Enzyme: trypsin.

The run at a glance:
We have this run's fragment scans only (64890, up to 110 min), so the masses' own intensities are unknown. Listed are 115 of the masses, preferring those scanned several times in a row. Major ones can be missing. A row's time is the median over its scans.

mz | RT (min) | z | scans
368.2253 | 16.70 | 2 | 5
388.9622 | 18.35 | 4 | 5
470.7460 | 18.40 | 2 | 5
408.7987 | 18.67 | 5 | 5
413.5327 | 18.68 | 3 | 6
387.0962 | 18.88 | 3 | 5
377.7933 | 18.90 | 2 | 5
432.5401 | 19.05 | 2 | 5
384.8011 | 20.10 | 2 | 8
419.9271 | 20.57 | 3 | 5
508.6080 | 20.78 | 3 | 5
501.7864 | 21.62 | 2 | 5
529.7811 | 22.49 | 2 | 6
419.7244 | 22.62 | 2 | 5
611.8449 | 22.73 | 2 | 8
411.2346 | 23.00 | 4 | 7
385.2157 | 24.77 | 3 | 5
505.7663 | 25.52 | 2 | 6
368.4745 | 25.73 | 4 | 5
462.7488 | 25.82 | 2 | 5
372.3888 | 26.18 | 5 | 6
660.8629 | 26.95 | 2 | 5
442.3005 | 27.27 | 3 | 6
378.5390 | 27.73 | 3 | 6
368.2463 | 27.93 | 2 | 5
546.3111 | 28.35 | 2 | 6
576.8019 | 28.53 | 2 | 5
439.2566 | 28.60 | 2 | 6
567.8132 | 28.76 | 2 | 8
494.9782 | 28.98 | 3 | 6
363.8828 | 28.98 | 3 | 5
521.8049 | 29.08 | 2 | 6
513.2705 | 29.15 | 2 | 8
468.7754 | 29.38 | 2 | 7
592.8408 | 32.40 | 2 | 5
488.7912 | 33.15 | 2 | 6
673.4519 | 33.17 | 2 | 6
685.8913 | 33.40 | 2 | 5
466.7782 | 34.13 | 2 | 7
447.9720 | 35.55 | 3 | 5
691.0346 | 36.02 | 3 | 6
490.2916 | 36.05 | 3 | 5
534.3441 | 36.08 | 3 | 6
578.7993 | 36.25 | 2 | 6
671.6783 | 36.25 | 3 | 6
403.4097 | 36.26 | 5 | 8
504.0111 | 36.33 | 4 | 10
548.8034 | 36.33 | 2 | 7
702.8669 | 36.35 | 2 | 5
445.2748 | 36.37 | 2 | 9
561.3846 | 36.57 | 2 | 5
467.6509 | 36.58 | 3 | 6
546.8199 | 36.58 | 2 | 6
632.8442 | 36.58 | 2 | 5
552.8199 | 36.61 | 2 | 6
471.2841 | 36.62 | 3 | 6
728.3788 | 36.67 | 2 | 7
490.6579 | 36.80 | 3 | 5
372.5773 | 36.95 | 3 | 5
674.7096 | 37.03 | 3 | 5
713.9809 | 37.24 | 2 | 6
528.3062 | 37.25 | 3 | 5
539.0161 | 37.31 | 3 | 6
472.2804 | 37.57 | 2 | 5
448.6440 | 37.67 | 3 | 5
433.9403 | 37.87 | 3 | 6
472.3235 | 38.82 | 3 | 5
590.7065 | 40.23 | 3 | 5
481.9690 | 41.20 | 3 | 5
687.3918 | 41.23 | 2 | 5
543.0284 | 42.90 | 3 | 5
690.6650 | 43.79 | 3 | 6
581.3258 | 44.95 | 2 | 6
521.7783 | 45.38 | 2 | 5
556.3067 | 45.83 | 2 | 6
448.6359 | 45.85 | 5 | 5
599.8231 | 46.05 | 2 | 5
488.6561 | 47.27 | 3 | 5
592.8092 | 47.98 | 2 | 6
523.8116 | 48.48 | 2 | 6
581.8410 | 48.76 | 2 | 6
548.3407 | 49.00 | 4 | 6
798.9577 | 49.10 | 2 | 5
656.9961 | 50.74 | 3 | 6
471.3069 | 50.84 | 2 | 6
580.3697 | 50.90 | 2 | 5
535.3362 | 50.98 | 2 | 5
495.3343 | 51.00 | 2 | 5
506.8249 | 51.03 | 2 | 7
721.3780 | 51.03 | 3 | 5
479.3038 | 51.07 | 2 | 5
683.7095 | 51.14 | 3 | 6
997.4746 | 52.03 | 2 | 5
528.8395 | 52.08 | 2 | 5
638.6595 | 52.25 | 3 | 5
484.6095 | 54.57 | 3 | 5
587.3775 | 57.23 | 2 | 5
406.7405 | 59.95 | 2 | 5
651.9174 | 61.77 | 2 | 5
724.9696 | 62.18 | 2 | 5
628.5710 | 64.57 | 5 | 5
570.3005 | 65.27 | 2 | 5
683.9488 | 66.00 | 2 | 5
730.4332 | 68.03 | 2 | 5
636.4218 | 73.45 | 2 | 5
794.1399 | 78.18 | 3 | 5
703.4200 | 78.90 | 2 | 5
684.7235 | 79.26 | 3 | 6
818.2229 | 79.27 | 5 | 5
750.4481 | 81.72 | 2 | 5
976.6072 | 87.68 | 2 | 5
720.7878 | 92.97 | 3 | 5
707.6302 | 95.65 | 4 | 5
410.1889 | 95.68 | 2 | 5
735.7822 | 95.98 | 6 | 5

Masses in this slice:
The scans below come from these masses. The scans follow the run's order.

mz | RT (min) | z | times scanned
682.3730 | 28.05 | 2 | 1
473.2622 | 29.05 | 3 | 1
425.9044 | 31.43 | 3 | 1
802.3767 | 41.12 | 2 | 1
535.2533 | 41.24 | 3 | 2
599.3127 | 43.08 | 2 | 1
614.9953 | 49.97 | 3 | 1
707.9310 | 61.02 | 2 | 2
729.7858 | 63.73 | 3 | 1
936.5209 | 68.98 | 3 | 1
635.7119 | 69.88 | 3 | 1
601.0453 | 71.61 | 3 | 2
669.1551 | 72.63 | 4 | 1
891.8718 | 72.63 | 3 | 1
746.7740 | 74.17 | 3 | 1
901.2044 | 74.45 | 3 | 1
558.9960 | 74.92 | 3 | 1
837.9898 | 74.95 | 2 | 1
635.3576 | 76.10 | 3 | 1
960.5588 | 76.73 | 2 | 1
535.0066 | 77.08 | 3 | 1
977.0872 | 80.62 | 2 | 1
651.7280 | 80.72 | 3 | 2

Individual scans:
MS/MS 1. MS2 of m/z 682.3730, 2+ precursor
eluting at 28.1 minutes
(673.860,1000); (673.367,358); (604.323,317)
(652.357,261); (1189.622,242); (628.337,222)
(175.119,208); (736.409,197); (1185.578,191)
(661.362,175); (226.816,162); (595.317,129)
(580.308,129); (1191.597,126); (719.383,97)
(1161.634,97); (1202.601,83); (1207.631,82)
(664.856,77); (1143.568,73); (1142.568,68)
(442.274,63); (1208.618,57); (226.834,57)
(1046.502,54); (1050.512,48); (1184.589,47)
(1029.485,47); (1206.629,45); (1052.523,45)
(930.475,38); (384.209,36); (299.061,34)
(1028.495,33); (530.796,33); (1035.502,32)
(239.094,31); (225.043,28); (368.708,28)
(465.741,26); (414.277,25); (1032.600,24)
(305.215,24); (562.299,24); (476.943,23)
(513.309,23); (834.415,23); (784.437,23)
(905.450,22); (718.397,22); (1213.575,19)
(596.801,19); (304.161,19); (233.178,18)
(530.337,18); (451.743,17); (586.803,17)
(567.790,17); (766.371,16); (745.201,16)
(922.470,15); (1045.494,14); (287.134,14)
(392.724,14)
Labelled peaks: 175.119 (y1 +R), 304.161 (y2 +E), 580.308 (y4 +YI), 736.409 (y5 +R), 368.708 (y5^2+), 922.470 (y7 +AD), 442.274 (b1 +[+304.2071]-H), 513.309 (b2 +A), 628.337 (b3 +D), 784.437 (b4 +R), 392.724 (b4^2+), 530.796 (b6^2+ +YI), 1189.622 (b7 +E), 595.317 (b7^2+), 287.134 (y2-17), 562.299 (y4-18), 718.397 (y5-18), 719.383 (y5-17), 834.415 (y6-17), 905.450 (y7-17), 384.209 (b4-17^2+), 930.475 (b5-17), 465.741 (b5-17^2+), 586.803 (b7-17^2+), 414.277 (a1), 1161.634 (a7), 673.367 (precursor-18^2+), 673.860 (precursor-17^2+), 305.215 (cleaved tag)
Hits:
1. [+304.2071]-HADRYIER - 98%

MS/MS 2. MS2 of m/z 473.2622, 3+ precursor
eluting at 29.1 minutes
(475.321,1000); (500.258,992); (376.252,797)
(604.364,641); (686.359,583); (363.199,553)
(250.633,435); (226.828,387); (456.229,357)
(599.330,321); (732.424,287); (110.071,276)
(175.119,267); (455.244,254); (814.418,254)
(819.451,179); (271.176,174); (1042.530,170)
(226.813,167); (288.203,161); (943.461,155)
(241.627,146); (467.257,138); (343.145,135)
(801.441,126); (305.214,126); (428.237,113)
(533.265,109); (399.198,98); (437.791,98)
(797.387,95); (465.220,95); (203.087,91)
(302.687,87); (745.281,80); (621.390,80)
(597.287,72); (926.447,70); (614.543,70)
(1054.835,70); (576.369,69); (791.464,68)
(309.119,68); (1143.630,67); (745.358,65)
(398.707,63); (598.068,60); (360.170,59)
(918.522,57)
Labelled peaks: 175.119 (y1 +R), 363.199 (y3 +TS), 500.258 (y4 +H), 250.633 (y4^2+), 599.330 (y5 +V), 686.359 (y6 +S), 814.418 (y7 +Q), 943.461 (y8 +E), 1042.530 (y9 +V), 376.252 (b1 +[+304.2071]-A), 475.321 (b2 +V), 604.364 (b3 +E), 732.424 (b4 +Q), 819.451 (b5 +S), 918.522 (b6 +V), 241.627 (y4-18^2+), 797.387 (y7-17), 398.707 (y7-18^2+), 399.198 (y7-17^2+), 801.441 (b5-18), 576.369 (a3), 791.464 (a5), 467.257 (precursor-18^3+), 110.071 (H immonium), 305.214 (cleaved tag)
Hits:
1. [+304.2071]-AVEQSVHTSR - 99%

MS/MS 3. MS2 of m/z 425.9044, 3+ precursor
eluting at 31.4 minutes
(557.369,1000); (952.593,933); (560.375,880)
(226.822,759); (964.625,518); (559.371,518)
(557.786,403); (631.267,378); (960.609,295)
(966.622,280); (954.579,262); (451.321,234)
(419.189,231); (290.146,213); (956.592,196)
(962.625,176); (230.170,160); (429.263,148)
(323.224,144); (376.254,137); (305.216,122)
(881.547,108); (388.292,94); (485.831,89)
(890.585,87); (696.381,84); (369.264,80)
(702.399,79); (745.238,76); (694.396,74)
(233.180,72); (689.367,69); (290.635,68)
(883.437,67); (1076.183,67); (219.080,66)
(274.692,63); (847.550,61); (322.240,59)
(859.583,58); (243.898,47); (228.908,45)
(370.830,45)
Labelled peaks: 290.146 (y2 +DR), 419.189 (y3 +E), 631.267 (y5 +PD), 376.254 (b1 +[+304.2071]-A), 323.224 (b3^2+ +LR), 429.263 (b5^2+ +PD), 883.437 (y7-17), 305.216 (cleaved tag)
Hits:
1. [+304.2071]-ALRPDEDR - 90%

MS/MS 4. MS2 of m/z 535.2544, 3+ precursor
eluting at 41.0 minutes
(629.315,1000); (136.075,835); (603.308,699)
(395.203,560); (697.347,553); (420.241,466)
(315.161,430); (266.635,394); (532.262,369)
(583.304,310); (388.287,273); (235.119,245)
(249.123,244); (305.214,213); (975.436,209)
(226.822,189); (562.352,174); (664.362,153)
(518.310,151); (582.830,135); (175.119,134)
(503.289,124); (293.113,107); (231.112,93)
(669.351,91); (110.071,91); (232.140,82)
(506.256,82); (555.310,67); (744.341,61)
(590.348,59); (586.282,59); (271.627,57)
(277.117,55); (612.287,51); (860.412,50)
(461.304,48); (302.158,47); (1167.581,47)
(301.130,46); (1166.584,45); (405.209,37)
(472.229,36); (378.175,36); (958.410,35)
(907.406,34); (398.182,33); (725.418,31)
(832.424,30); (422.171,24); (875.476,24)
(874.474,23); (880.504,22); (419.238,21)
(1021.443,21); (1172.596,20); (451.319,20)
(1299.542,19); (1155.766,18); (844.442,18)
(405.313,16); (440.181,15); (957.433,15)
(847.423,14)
Labelled peaks: 175.119 (y1 +R), 232.140 (y2 +G), 395.203 (y3 +Y), 532.262 (y4 +H), 266.635 (y4^2+), 629.315 (y5 +P), 315.161 (y5^2+), 744.341 (y6 +D), 907.406 (y7 +Y), 1021.443 (y8 +N), 420.241 (b1 +[+304.2071]-D), 583.304 (b2 +Y), 697.347 (b3 +N), 860.412 (b4 +Y), 975.436 (b5 +D), 378.175 (y3-17), 612.287 (y5-17), 957.433 (b5-18), 958.410 (b5-17), 555.310 (a2), 669.351 (a3), 235.119 (int PH), 301.130 (int HY), 398.182 (int PHY), 110.071 (H immonium), 136.075 (Y immonium), 305.214 (cleaved tag)
Hits:
1. [+304.2071]-DYNYDPHYGR - 99%

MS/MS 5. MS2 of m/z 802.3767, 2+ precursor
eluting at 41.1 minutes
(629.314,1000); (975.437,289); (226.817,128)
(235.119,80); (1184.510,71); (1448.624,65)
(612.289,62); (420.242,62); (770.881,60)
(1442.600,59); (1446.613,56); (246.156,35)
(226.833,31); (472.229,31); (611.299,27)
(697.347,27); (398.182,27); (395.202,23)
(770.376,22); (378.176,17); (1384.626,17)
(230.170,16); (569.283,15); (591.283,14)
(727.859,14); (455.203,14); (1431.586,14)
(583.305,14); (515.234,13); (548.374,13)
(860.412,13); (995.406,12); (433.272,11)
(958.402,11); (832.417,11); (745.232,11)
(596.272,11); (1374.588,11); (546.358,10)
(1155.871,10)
The same neutral mass as scan 4, in a different charge state and at about the same time. Recurring here: that scan's b1, b2, b3, b4, b5, y3 and y5.
Labelled peaks: 395.202 (y3 +YGR), 629.314 (y5 +PH), 1184.510 (y9), 420.242 (b1 +[+304.2071]-D), 583.305 (b2 +Y), 697.347 (b3 +N), 860.412 (b4 +Y), 975.437 (b5 +D), 378.176 (y3-17), 515.234 (y4-17), 612.289 (y5-17), 958.402 (b5-17), 596.272 (b7-18^2+), 832.417 (a4), 235.119 (int PH), 398.182 (int PHY), 455.203 (int PHYG)
Hits:
1. [+304.2071]-DYNYDPHYGR - 99%

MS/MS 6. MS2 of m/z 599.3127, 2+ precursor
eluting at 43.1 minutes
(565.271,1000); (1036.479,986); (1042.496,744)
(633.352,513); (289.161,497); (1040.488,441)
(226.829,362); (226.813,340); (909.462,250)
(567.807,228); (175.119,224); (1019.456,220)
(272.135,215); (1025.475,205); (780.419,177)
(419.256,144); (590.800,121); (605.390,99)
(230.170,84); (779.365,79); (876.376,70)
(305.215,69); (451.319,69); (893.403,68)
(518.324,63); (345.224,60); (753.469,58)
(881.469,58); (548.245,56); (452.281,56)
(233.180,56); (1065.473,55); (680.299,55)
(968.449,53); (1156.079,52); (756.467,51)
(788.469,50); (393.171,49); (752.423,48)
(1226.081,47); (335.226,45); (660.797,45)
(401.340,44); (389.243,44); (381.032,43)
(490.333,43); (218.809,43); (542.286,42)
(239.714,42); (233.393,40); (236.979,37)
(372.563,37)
Labelled peaks: 175.119 (y1 +R), 289.161 (y2 +N), 565.271 (y4 +FE), 680.299 (y5 +D), 779.365 (y6 +V), 419.256 (b1 +[+304.2071]-N), 518.324 (b2 +V), 633.352 (b3 +D), 780.419 (b4 +F), 909.462 (b5 +E), 272.135 (y2-17), 548.245 (y4-17), 490.333 (a2), 752.423 (a4), 881.469 (a5), 590.800 (precursor-17^2+), 305.215 (cleaved tag)
Hits:
1. [+304.2071]-NVDFENR - 99%

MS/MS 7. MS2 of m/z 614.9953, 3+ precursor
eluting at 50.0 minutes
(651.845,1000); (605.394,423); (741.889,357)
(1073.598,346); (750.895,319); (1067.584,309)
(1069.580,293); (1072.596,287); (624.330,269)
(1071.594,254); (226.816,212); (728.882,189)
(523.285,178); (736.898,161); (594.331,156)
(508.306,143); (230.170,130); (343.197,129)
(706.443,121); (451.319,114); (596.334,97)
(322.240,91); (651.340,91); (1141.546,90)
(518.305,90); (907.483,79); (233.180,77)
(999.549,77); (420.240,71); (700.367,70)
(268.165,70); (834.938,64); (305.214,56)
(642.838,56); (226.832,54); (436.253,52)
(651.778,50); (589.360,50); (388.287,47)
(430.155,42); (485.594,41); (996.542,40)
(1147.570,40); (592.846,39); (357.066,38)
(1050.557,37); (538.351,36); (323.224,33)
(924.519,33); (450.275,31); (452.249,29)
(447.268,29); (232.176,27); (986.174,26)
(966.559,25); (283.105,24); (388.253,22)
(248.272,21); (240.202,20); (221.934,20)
Labelled peaks: 343.197 (y4), 420.240 (b1 +[+304.2071]-D), 508.306 (b3^2+ +YK[+304.2071]), 594.331 (b5^2+ +GD), 651.845 (b6^2+ +D), 700.367 (b7^2+ +P), 750.895 (b8^2+ +T), 834.938 (b10^2+ +PA), 523.285 (y6-18), 642.838 (b6-18^2+), 741.889 (b8-18^2+), 268.165 (int PAV), 305.214 (cleaved tag)
Hits:
1. [+304.2071]-DYK[+304.2071]GDDPTPAVG - 99%

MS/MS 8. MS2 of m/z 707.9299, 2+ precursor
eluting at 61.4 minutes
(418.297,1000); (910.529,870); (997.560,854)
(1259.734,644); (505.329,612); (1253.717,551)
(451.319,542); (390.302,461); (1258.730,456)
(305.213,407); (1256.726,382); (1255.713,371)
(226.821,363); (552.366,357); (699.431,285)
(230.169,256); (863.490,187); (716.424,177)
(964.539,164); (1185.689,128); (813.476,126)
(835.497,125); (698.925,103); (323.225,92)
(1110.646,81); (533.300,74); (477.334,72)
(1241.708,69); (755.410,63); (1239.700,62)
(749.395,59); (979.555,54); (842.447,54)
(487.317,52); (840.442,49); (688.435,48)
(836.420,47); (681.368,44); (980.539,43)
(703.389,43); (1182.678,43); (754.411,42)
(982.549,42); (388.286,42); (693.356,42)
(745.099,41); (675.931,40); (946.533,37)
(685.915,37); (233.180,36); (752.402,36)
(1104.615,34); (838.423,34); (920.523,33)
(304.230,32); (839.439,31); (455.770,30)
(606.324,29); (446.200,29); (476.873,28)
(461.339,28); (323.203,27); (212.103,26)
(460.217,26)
Labelled peaks: 451.319 (y1 +K[+304.2071]), 552.366 (y2 +T), 699.431 (y3 +F), 813.476 (y4 +N), 910.529 (y5 +P), 455.770 (y5^2+), 997.560 (y6 +S), 418.297 (b1 +[+304.2071]-I), 505.329 (b2 +S), 716.424 (b4 +PN), 863.490 (b5 +F), 964.539 (b6 +T), 979.555 (y6-18), 980.539 (y6-17), 487.317 (b2-18), 946.533 (b6-18), 390.302 (a1), 477.334 (a2), 835.497 (a5), 698.925 (precursor-18^2+), 212.103 (int PN), 446.200 (int SPNF), 460.217 (int PNFT), 305.213 (cleaved tag)
Hits:
1. [+304.2071]-ISPNFTK[+304.2071] - 95%

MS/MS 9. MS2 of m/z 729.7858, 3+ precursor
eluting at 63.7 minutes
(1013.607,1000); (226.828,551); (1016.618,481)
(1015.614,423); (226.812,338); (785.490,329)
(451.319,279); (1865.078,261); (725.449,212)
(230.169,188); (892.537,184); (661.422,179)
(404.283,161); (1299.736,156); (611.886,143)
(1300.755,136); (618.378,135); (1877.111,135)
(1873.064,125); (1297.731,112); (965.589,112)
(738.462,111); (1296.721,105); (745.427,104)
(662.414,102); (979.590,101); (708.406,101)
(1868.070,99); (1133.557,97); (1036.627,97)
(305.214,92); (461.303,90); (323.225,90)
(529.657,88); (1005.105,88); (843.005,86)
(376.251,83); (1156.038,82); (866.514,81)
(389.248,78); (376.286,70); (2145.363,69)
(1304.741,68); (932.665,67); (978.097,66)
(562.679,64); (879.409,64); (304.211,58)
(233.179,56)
Labelled peaks: 389.248 (y3 +LTR), 738.462 (y6 +HVI), 866.514 (y7 +Q), 965.589 (y8 +V), 1036.627 (y9 +A), 785.490 (y11^2+ +K[+304.2071]T), 843.005 (y12^2+ +D), 892.537 (y13^2+ +V), 404.283 (b1 +[+304.2071]-V), 618.378 (b3 +VD), 611.886 (b6^2+ +K[+304.2071]TA), 661.422 (b7^2+ +V), 725.449 (b8^2+ +Q), 376.286 (a1), 305.214 (cleaved tag)
Hits:
1. [+304.2071]-VVDK[+304.2071]TAVQHVILTR - 99%

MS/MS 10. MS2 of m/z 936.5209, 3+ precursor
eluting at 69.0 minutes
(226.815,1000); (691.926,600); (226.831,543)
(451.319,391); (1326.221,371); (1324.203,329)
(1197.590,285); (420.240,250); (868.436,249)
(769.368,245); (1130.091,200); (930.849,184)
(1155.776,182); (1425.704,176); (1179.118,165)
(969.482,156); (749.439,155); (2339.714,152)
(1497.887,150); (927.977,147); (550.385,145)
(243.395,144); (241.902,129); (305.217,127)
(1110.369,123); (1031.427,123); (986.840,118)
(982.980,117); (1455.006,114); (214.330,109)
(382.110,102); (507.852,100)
Labelled peaks: 451.319 (y1 +K[+304.2071]), 550.385 (y2 +V), 691.926 (y7^2+), 1497.887 (y8 +N[+0.9840]), 749.439 (y8^2+), 420.240 (b1 +[+304.2071]-D), 769.368 (b4 +GYE), 868.436 (b5 +V), 969.482 (b6 +T), 1197.590 (b8 +VE), 1425.704 (b10 +IN[+0.9840]), 1179.118 (b16^2+), 930.849 (precursor-17^3+)
Hits:
1. [+304.2071]-DGYEVTVEIN[+0.9840]GK[+304.2071]DEVVK[+304.2071] - 99%

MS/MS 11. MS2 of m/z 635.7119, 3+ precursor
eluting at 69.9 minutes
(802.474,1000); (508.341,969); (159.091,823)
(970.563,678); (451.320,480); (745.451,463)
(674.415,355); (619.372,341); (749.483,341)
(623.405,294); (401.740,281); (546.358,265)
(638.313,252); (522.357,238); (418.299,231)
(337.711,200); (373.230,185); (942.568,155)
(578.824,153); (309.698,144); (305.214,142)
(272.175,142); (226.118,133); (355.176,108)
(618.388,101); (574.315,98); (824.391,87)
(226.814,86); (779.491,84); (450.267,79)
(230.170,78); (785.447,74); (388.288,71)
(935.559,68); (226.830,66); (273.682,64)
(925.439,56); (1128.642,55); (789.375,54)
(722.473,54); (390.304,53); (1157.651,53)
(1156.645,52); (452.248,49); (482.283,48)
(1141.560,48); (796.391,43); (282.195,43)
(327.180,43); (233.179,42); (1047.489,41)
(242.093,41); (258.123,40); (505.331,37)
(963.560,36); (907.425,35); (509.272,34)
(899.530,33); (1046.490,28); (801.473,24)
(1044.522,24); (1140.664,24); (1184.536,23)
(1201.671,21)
Labelled peaks: 451.320 (y1 +K[+304.2071]), 508.341 (y2 +G), 749.483 (y4 +IQ), 935.559 (y5 +W), 418.299 (b1 +[+304.2071]-L), 546.358 (b2 +Q), 674.415 (b3 +Q), 745.451 (b4 +A), 802.474 (b5 +G), 899.530 (b6 +P), 970.563 (b7 +A), 1156.645 (b8 +W), 618.388 (y3-18), 619.372 (y3-17), 785.447 (b5-17), 390.304 (a1), 942.568 (a7), 1128.642 (a8), 226.118 (int AGP), 258.123 (int AW), 355.176 (int PAW), 159.091 (W immonium), 305.214 (cleaved tag), 1157.651 (b8 isotope)
Hits:
1. [+304.2071]-LQQAGPAWIQGK[+304.2071] - 99%

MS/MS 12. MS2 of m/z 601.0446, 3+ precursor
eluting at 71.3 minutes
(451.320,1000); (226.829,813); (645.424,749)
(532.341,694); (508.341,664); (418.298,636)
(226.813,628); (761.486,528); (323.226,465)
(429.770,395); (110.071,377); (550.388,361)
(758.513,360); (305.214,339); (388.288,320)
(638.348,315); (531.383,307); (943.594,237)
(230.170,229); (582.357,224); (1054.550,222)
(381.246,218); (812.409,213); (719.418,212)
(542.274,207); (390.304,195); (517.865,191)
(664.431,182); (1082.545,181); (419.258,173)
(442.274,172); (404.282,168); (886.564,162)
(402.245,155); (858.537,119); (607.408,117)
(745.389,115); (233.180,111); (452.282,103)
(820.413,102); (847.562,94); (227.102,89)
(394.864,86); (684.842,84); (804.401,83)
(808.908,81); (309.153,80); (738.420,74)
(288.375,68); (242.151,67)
Labelled peaks: 451.320 (y1 +K[+304.2071]), 508.341 (y2 +G), 607.408 (y3 +V), 664.431 (y4 +G), 761.486 (y5 +P), 381.246 (y5^2+), 858.537 (y6 +P), 429.770 (y6^2+), 419.258 (b1 +[+304.2071]-N), 532.341 (b2 +I), 645.424 (b3 +I), 758.513 (b4 +L), 886.564 (b5 +Q), 943.594 (b6 +G), 242.151 (int LQ), 305.214 (cleaved tag)
Hits:
1. [+304.2071]-NIILQGPPGVGK[+304.2071] - 99%

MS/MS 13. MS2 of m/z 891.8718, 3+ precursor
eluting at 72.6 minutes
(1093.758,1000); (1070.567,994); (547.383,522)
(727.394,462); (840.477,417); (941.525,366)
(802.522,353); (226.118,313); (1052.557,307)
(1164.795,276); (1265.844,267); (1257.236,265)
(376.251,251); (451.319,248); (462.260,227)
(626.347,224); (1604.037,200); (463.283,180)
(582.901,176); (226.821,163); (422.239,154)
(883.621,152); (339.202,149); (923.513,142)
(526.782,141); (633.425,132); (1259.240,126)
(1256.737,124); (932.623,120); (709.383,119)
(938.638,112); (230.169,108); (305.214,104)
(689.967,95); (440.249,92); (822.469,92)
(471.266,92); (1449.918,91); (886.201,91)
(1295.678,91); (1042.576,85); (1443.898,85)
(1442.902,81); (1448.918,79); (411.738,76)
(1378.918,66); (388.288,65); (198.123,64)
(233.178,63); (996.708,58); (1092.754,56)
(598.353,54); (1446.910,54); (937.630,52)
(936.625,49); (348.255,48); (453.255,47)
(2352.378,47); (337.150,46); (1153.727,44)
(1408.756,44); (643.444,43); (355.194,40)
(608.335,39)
Labelled peaks: 451.319 (y1 +K[+304.2071]), 883.621 (y2 +K[+304.2071]), 996.708 (y3 +L), 1093.758 (y4 +P), 547.383 (y4^2+), 1164.795 (y5 +A), 582.901 (y5^2+), 1265.844 (y6 +T), 633.425 (y6^2+), 1378.918 (y7 +L), 689.967 (y7^2+), 1604.037 (y9 +PQ), 802.522 (y9^2+), 376.251 (b1 +[+304.2071]-A), 463.283 (b2 +S), 626.347 (b3 +Y), 727.394 (b4 +T), 840.477 (b5 +L), 941.525 (b6 +T), 1070.567 (b7 +E), 1295.678 (b9 +PQ), 1408.756 (b10 +L), 608.335 (b3-18), 709.383 (b4-18), 822.469 (b5-18), 923.513 (b6-18), 1052.557 (b7-18), 348.255 (a1), 598.353 (a3), 1042.576 (a7), 886.201 (precursor-17^3+), 198.123 (int PQ-28), 226.118 (int PQ), 339.202 (int PQL), 440.249 (int PQLT), 643.444 (int PLK[+304.2071]), 305.214 (cleaved tag)
Hits:
1. [+304.2071]-ASYTLTEPQLTAPLK[+304.2071]K[+304.2071] - 99%

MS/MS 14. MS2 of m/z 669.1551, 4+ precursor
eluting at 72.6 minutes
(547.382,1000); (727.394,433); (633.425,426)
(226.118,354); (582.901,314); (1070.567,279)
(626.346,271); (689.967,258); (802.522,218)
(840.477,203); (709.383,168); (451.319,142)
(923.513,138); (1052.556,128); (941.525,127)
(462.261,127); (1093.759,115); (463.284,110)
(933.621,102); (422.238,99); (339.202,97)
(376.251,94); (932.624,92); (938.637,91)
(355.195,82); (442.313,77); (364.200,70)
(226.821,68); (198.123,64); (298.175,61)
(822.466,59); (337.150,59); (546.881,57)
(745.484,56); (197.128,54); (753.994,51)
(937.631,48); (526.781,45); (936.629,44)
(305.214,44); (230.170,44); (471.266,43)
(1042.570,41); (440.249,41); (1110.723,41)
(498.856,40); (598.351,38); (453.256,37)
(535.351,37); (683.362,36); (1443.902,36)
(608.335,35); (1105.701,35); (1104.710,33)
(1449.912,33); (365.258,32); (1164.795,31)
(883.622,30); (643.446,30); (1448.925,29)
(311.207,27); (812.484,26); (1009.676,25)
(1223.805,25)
Same neutral mass as scan 13, at another charge and at about the same time. The peaks in common include scan 13's y2, y4, y4^2+, y5, y5^2+, y6^2+, y7^2+ and y9^2+.
Labelled peaks: 451.319 (y1 +K[+304.2071]), 883.622 (y2 +K[+304.2071]), 442.313 (y2^2+), 498.856 (y3^2+ +L), 1093.759 (y4 +P), 547.382 (y4^2+), 365.258 (y4^3+), 1164.795 (y5 +A), 582.901 (y5^2+), 633.425 (y6^2+ +T), 689.967 (y7^2+ +L), 753.994 (y8^2+ +Q), 802.522 (y9^2+ +P), 535.351 (y9^3+), 376.251 (b1 +[+304.2071]-A), 463.284 (b2 +S), 626.346 (b3 +Y), 727.394 (b4 +T), 840.477 (b5 +L), 941.525 (b6 +T), 1070.567 (b7 +E), 745.484 (y8-17^2+), 608.335 (b3-18), 709.383 (b4-18), 822.466 (b5-18), 923.513 (b6-18), 1052.556 (b7-18), 598.351 (a3), 812.484 (a5), 1042.570 (a7), 198.123 (int PQ-28), 226.118 (int PQ), 339.202 (int PQL), 440.249 (int PQLT), 643.446 (int PLK[+304.2071]), 305.214 (cleaved tag)
Hits:
1. [+304.2071]-ASYTLTEPQLTAPLK[+304.2071]K[+304.2071] - 99%

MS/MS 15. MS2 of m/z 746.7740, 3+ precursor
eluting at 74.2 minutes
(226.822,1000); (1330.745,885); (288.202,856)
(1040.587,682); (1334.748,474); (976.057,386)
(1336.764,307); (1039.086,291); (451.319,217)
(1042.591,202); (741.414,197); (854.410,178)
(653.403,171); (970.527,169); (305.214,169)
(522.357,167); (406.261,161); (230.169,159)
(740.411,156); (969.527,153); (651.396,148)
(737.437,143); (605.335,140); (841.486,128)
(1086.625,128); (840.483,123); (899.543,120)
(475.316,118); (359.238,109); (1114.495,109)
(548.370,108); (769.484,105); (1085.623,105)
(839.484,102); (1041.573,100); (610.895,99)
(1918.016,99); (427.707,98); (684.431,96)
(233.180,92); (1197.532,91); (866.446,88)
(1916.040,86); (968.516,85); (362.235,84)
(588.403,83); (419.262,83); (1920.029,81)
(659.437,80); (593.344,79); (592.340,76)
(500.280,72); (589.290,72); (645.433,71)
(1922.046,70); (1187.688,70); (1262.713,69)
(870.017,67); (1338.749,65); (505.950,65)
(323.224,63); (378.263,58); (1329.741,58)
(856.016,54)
Labelled peaks: 288.202 (y2 +IR), 500.280 (y4 +PD), 362.235 (b1 +[+304.2071]-G), 475.316 (b2 +I), 588.403 (b3 +I), 659.437 (b4 +A), 610.895 (b6^2+ +EK[+304.2071]), 684.431 (b7^2+ +F), 769.484 (b9^2+ +VA), 870.017 (b11^2+ +SN), 976.057 (b13^2+ +PD), 305.214 (cleaved tag)
Hits:
1. [+304.2071]-GIIAEK[+304.2071]FVASNPDIR - 99%
Probably co-isolated: [+304.2071]-NWFNLM[+15.9949]MEHQDDLAR, charge 3, m/z 747.36; its peaks: 359.238 (y3), 589.290 (y5), 605.335 (b2), 854.410 (y7), 866.446 (b4), 1114.495 (y9)

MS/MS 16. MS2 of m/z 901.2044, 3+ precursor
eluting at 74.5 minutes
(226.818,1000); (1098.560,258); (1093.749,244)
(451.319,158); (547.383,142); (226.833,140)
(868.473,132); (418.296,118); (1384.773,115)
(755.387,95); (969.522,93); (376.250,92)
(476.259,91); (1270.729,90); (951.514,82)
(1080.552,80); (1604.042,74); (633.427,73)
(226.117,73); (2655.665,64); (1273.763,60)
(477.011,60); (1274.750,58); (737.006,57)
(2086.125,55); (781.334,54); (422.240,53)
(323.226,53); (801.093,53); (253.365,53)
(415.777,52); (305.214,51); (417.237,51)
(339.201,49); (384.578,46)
Compared with scan 13, this peptide measures about 28.00 Da heavier. Recurring here: scan 13's b1, y1, y4, y4^2+, y6^2+ and y9. Shifted by that mass: scan 13's b4 to 755.387, b5 to 868.473, b6 to 969.522, b7 to 1098.560.
Labelled peaks: 451.319 (y1 +K[+304.2071]), 1093.749 (y4 +PLK[+304.2071]), 547.383 (y4^2+), 633.427 (y6^2+ +TA), 1604.042 (y9 +PQL), 376.250 (b1 +[+304.2071]-A), 755.387 (b4 +S[+27.9949]YT), 868.473 (b5 +L), 969.522 (b6 +T), 1098.560 (b7 +E), 951.514 (b6-18), 1080.552 (b7-18), 339.201 (int PQL), 305.214 (cleaved tag)
Hits:
1. [+304.2071]-AS[+27.9949]YTLTEPQLTAPLK[+304.2071]K[+304.2071] - 55%
2. [+304.2071]-ASYT[+27.9949]LTEPQLTAPLK[+304.2071]K[+304.2071] - 35%

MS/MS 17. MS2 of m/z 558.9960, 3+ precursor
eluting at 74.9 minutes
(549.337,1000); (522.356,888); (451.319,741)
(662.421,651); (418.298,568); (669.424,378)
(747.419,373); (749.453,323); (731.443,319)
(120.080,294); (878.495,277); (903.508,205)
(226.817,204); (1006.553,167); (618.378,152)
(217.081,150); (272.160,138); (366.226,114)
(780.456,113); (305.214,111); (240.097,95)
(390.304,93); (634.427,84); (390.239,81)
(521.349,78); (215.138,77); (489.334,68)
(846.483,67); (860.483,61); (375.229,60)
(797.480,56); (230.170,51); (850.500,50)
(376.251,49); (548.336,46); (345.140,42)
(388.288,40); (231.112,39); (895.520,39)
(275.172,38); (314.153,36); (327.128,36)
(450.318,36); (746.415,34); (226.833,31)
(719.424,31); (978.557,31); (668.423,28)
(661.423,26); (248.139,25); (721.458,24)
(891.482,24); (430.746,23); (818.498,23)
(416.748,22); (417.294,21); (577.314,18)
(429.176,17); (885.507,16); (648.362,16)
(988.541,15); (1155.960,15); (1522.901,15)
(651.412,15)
Labelled peaks: 451.319 (y1 +K[+304.2071]), 522.356 (y2 +A), 669.424 (y3 +F), 797.480 (y4 +Q), 418.298 (b1 +[+304.2071]-I), 549.337 (b2 +M), 662.421 (b3 +I), 749.453 (b4 +S), 878.495 (b5 +E), 1006.553 (b6 +Q), 651.412 (y3-18), 780.456 (y4-17), 731.443 (b4-18), 860.483 (b5-18), 988.541 (b6-18), 390.304 (a1), 634.427 (a3), 721.458 (a4), 850.500 (a5), 978.557 (a6), 217.081 (int SE), 327.128 (int SEQ-18), 345.140 (int SEQ), 120.080 (F immonium), 305.214 (cleaved tag)
Hits:
1. [+304.2071]-IMISEQFAK[+304.2071] - 99%

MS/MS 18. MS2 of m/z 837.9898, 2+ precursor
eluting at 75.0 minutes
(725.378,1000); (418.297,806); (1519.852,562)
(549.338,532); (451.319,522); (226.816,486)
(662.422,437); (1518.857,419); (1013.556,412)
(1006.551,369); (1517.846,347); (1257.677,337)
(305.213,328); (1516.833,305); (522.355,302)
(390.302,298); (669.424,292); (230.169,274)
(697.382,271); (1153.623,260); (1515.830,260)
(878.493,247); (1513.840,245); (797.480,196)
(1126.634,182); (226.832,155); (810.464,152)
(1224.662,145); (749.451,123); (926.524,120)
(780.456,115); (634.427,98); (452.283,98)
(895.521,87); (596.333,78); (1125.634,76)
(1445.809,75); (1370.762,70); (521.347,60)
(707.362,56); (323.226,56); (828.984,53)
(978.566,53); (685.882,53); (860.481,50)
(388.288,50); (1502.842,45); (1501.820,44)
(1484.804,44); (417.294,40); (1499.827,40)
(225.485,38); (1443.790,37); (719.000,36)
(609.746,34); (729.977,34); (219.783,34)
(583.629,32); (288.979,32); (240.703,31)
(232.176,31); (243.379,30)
The same neutral mass as scan 17, in a different charge state and at about the same time. Recurring here: that scan's b3, b4, b5, b6, y1, y2, y3 and y4.
Labelled peaks: 451.319 (y1 +K[+304.2071]), 522.355 (y2 +A), 669.424 (y3 +F), 797.480 (y4 +Q), 926.524 (y5 +E), 1013.556 (y6 +S), 1126.634 (y7 +I), 1257.677 (y8 +M), 418.297 (b1 +[+304.2071]-I), 549.338 (b2 +M), 662.422 (b3 +I), 749.451 (b4 +S), 878.493 (b5 +E), 1006.551 (b6 +Q), 1153.623 (b7 +F), 1224.662 (b8 +A), 780.456 (y4-17), 860.481 (b5-18), 390.302 (a1), 521.347 (a2), 634.427 (a3), 828.984 (precursor-18^2+), 305.213 (cleaved tag)
Hits:
1. [+304.2071]-IMISEQFAK[+304.2071] - 99%

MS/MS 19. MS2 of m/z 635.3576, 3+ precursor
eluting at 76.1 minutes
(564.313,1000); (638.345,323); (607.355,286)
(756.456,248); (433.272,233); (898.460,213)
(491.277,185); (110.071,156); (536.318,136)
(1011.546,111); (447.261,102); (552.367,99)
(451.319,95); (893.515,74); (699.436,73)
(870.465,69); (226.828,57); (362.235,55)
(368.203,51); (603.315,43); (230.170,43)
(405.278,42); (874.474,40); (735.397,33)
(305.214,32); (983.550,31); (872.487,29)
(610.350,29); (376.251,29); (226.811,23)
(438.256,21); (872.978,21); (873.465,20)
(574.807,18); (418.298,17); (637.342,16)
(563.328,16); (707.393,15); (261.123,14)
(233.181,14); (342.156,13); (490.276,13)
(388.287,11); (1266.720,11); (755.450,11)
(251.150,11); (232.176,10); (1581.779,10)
Labelled peaks: 451.319 (y1 +K[+304.2071]), 552.367 (y2 +T), 699.436 (y3 +F), 756.456 (y4 +G), 893.515 (y5 +H), 447.261 (y5^2+), 1266.720 (y8 +PYL), 707.393 (y9^2+ +F), 376.251 (b1 +[+304.2071]-A), 491.277 (b2 +D), 638.345 (b3 +F), 735.397 (b4 +P), 898.460 (b5 +Y), 1011.546 (b6 +L), 574.807 (b7^2+ +H), 603.315 (b8^2+ +G), 438.256 (y5-18^2+), 610.350 (a3), 870.465 (a5), 983.550 (a6), 251.150 (int LH), 261.123 (int PY), 342.156 (int HGF), 110.071 (H immonium), 305.214 (cleaved tag)
Hits:
1. [+304.2071]-ADFPYLHGFTK[+304.2071] - 99%

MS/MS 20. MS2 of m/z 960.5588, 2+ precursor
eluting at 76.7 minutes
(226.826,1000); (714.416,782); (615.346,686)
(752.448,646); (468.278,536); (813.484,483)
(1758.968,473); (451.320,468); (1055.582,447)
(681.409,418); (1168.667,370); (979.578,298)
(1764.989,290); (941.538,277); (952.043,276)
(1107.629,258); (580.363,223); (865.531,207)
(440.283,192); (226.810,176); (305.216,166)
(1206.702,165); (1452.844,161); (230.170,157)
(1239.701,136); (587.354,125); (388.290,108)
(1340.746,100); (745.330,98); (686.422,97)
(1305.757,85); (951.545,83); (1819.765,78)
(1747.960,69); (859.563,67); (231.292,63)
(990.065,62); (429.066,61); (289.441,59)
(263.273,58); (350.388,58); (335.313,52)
Labelled peaks: 451.320 (y1 +K[+304.2071]), 580.363 (y2 +E), 681.409 (y3 +T), 752.448 (y4 +A), 865.531 (y5 +I), 979.578 (y6 +N), 1107.629 (y7 +Q), 1206.702 (y8 +V), 1305.757 (y9 +V), 1452.844 (y10 +F), 468.278 (b1 +[+304.2071]-Y), 615.346 (b2 +F), 714.416 (b3 +V), 813.484 (b4 +V), 941.538 (b5 +Q), 1055.582 (b6 +N), 1168.667 (b7 +I), 1239.701 (b8 +A), 1340.746 (b9 +T), 440.283 (a1), 587.354 (a2), 686.422 (a3), 951.545 (precursor-18^2+), 952.043 (precursor-17^2+), 305.216 (cleaved tag)
Hits:
1. [+304.2071]-YFVVQNIATEK[+304.2071] - 99%

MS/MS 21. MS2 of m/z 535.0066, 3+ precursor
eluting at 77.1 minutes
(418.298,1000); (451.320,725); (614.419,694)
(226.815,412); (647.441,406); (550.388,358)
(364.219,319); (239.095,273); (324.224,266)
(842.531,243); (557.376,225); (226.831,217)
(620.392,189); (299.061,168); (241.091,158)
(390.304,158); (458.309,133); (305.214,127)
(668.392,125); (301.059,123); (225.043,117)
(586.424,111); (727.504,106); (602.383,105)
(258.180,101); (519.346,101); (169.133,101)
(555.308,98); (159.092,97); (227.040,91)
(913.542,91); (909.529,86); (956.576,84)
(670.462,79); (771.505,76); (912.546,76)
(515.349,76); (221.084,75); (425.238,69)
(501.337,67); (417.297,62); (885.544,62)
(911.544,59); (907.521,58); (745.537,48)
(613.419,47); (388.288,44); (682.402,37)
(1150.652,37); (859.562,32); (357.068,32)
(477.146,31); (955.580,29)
Labelled peaks: 451.320 (y1 +K[+304.2071]), 550.388 (y2 +V), 647.441 (y3 +P), 324.224 (y3^2+), 418.298 (b1 +[+304.2071]-L), 515.349 (b2 +P), 614.419 (b3 +V), 727.504 (b4 +L), 842.531 (b5 +D), 956.576 (b6 +N), 390.304 (a1), 586.424 (a3), 425.238 (int PVLD), 305.214 (cleaved tag)
Hits:
1. [+304.2071]-LPVLDNPVK[+304.2071] - 99%

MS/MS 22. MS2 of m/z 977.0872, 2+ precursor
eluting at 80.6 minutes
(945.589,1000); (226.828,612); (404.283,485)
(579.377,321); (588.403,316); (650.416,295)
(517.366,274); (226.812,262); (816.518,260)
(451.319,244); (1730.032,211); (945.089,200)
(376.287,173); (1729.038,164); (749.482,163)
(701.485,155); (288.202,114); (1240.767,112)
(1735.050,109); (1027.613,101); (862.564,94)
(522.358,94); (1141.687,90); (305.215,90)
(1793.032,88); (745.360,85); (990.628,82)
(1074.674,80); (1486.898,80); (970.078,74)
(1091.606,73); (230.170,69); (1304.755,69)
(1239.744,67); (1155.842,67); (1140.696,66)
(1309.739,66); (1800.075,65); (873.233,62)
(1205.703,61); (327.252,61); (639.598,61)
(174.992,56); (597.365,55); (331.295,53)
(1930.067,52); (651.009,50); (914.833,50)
Labelled peaks: 451.319 (y1 +K[+304.2071]), 522.358 (y2 +A), 579.377 (y3 +G), 650.416 (y4 +A), 749.482 (y5 +V), 862.564 (y6 +L), 990.628 (y8 +GA), 404.283 (b1 +[+304.2071]-V), 517.366 (b2 +L), 588.403 (b3 +A), 701.485 (b4 +L), 816.518 (b5 +D), 1091.606 (b8 +M[+15.9949]GA), 1027.613 (b8-64), 1140.696 (b9-64), 376.287 (a1), 945.089 (precursor-64^2+), 305.215 (cleaved tag)
Hits:
1. [+304.2071]-VLALDM[+15.9949]GALVAGAK[+304.2071] - 99%

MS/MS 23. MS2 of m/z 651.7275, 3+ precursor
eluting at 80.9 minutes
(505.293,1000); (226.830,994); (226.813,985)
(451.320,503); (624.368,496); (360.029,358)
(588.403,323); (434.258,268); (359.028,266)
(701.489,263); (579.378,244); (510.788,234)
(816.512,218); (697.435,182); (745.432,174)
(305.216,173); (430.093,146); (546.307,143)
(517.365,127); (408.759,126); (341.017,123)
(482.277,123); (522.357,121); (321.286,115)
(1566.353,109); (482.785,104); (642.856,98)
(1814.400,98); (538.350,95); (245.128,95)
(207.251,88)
The same neutral mass as scan 22, in a different charge state and at about the same time. The peaks in common include scan 22's b2, b3, b4, b5, y1, y2 and y3.
Labelled peaks: 451.320 (y1 +K[+304.2071]), 522.357 (y2 +A), 579.378 (y3 +G), 517.365 (b2 +[+304.2071]-VL), 588.403 (b3 +A), 701.489 (b4 +L), 816.512 (b5 +D), 305.216 (cleaved tag)
Hits:
1. [+304.2071]-VLALDM[+15.9949]GALVAGAK[+304.2071] - 99%

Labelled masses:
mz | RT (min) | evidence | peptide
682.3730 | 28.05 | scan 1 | [+304.2071]-HADRYIER
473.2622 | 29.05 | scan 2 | [+304.2071]-AVEQSVHTSR
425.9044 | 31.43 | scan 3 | [+304.2071]-ALRPDEDR
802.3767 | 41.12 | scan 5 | [+304.2071]-DYNYDPHYGR
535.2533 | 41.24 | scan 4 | [+304.2071]-DYNYDPHYGR
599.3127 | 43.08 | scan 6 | [+304.2071]-NVDFENR
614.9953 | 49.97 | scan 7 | [+304.2071]-DYK[+304.2071]GDDPTPAVG
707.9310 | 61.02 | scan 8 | [+304.2071]-ISPNFTK[+304.2071]
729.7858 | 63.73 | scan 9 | [+304.2071]-VVDK[+304.2071]TAVQHVILTR
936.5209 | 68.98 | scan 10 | [+304.2071]-DGYEVTVEIN[+0.9840]GK[+304.2071]DEVVK[+304.2071]
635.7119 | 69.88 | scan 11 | [+304.2071]-LQQAGPAWIQGK[+304.2071]
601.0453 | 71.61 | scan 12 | [+304.2071]-NIILQGPPGVGK[+304.2071]
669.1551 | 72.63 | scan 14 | [+304.2071]-ASYTLTEPQLTAPLK[+304.2071]K[+304.2071]
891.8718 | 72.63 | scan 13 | [+304.2071]-ASYTLTEPQLTAPLK[+304.2071]K[+304.2071]
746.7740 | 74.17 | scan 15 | [+304.2071]-GIIAEK[+304.2071]FVASNPDIR
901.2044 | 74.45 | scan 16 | [+304.2071]-AS[+27.9949]YTLTEPQLTAPLK[+304.2071]K[+304.2071] (site uncertain)
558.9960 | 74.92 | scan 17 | [+304.2071]-IMISEQFAK[+304.2071]
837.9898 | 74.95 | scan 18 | [+304.2071]-IMISEQFAK[+304.2071]
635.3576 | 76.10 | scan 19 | [+304.2071]-ADFPYLHGFTK[+304.2071]
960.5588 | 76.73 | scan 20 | [+304.2071]-YFVVQNIATEK[+304.2071]
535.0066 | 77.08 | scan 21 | [+304.2071]-LPVLDNPVK[+304.2071]
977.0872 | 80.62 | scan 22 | [+304.2071]-VLALDM[+15.9949]GALVAGAK[+304.2071]
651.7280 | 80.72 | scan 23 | [+304.2071]-VLALDM[+15.9949]GALVAGAK[+304.2071]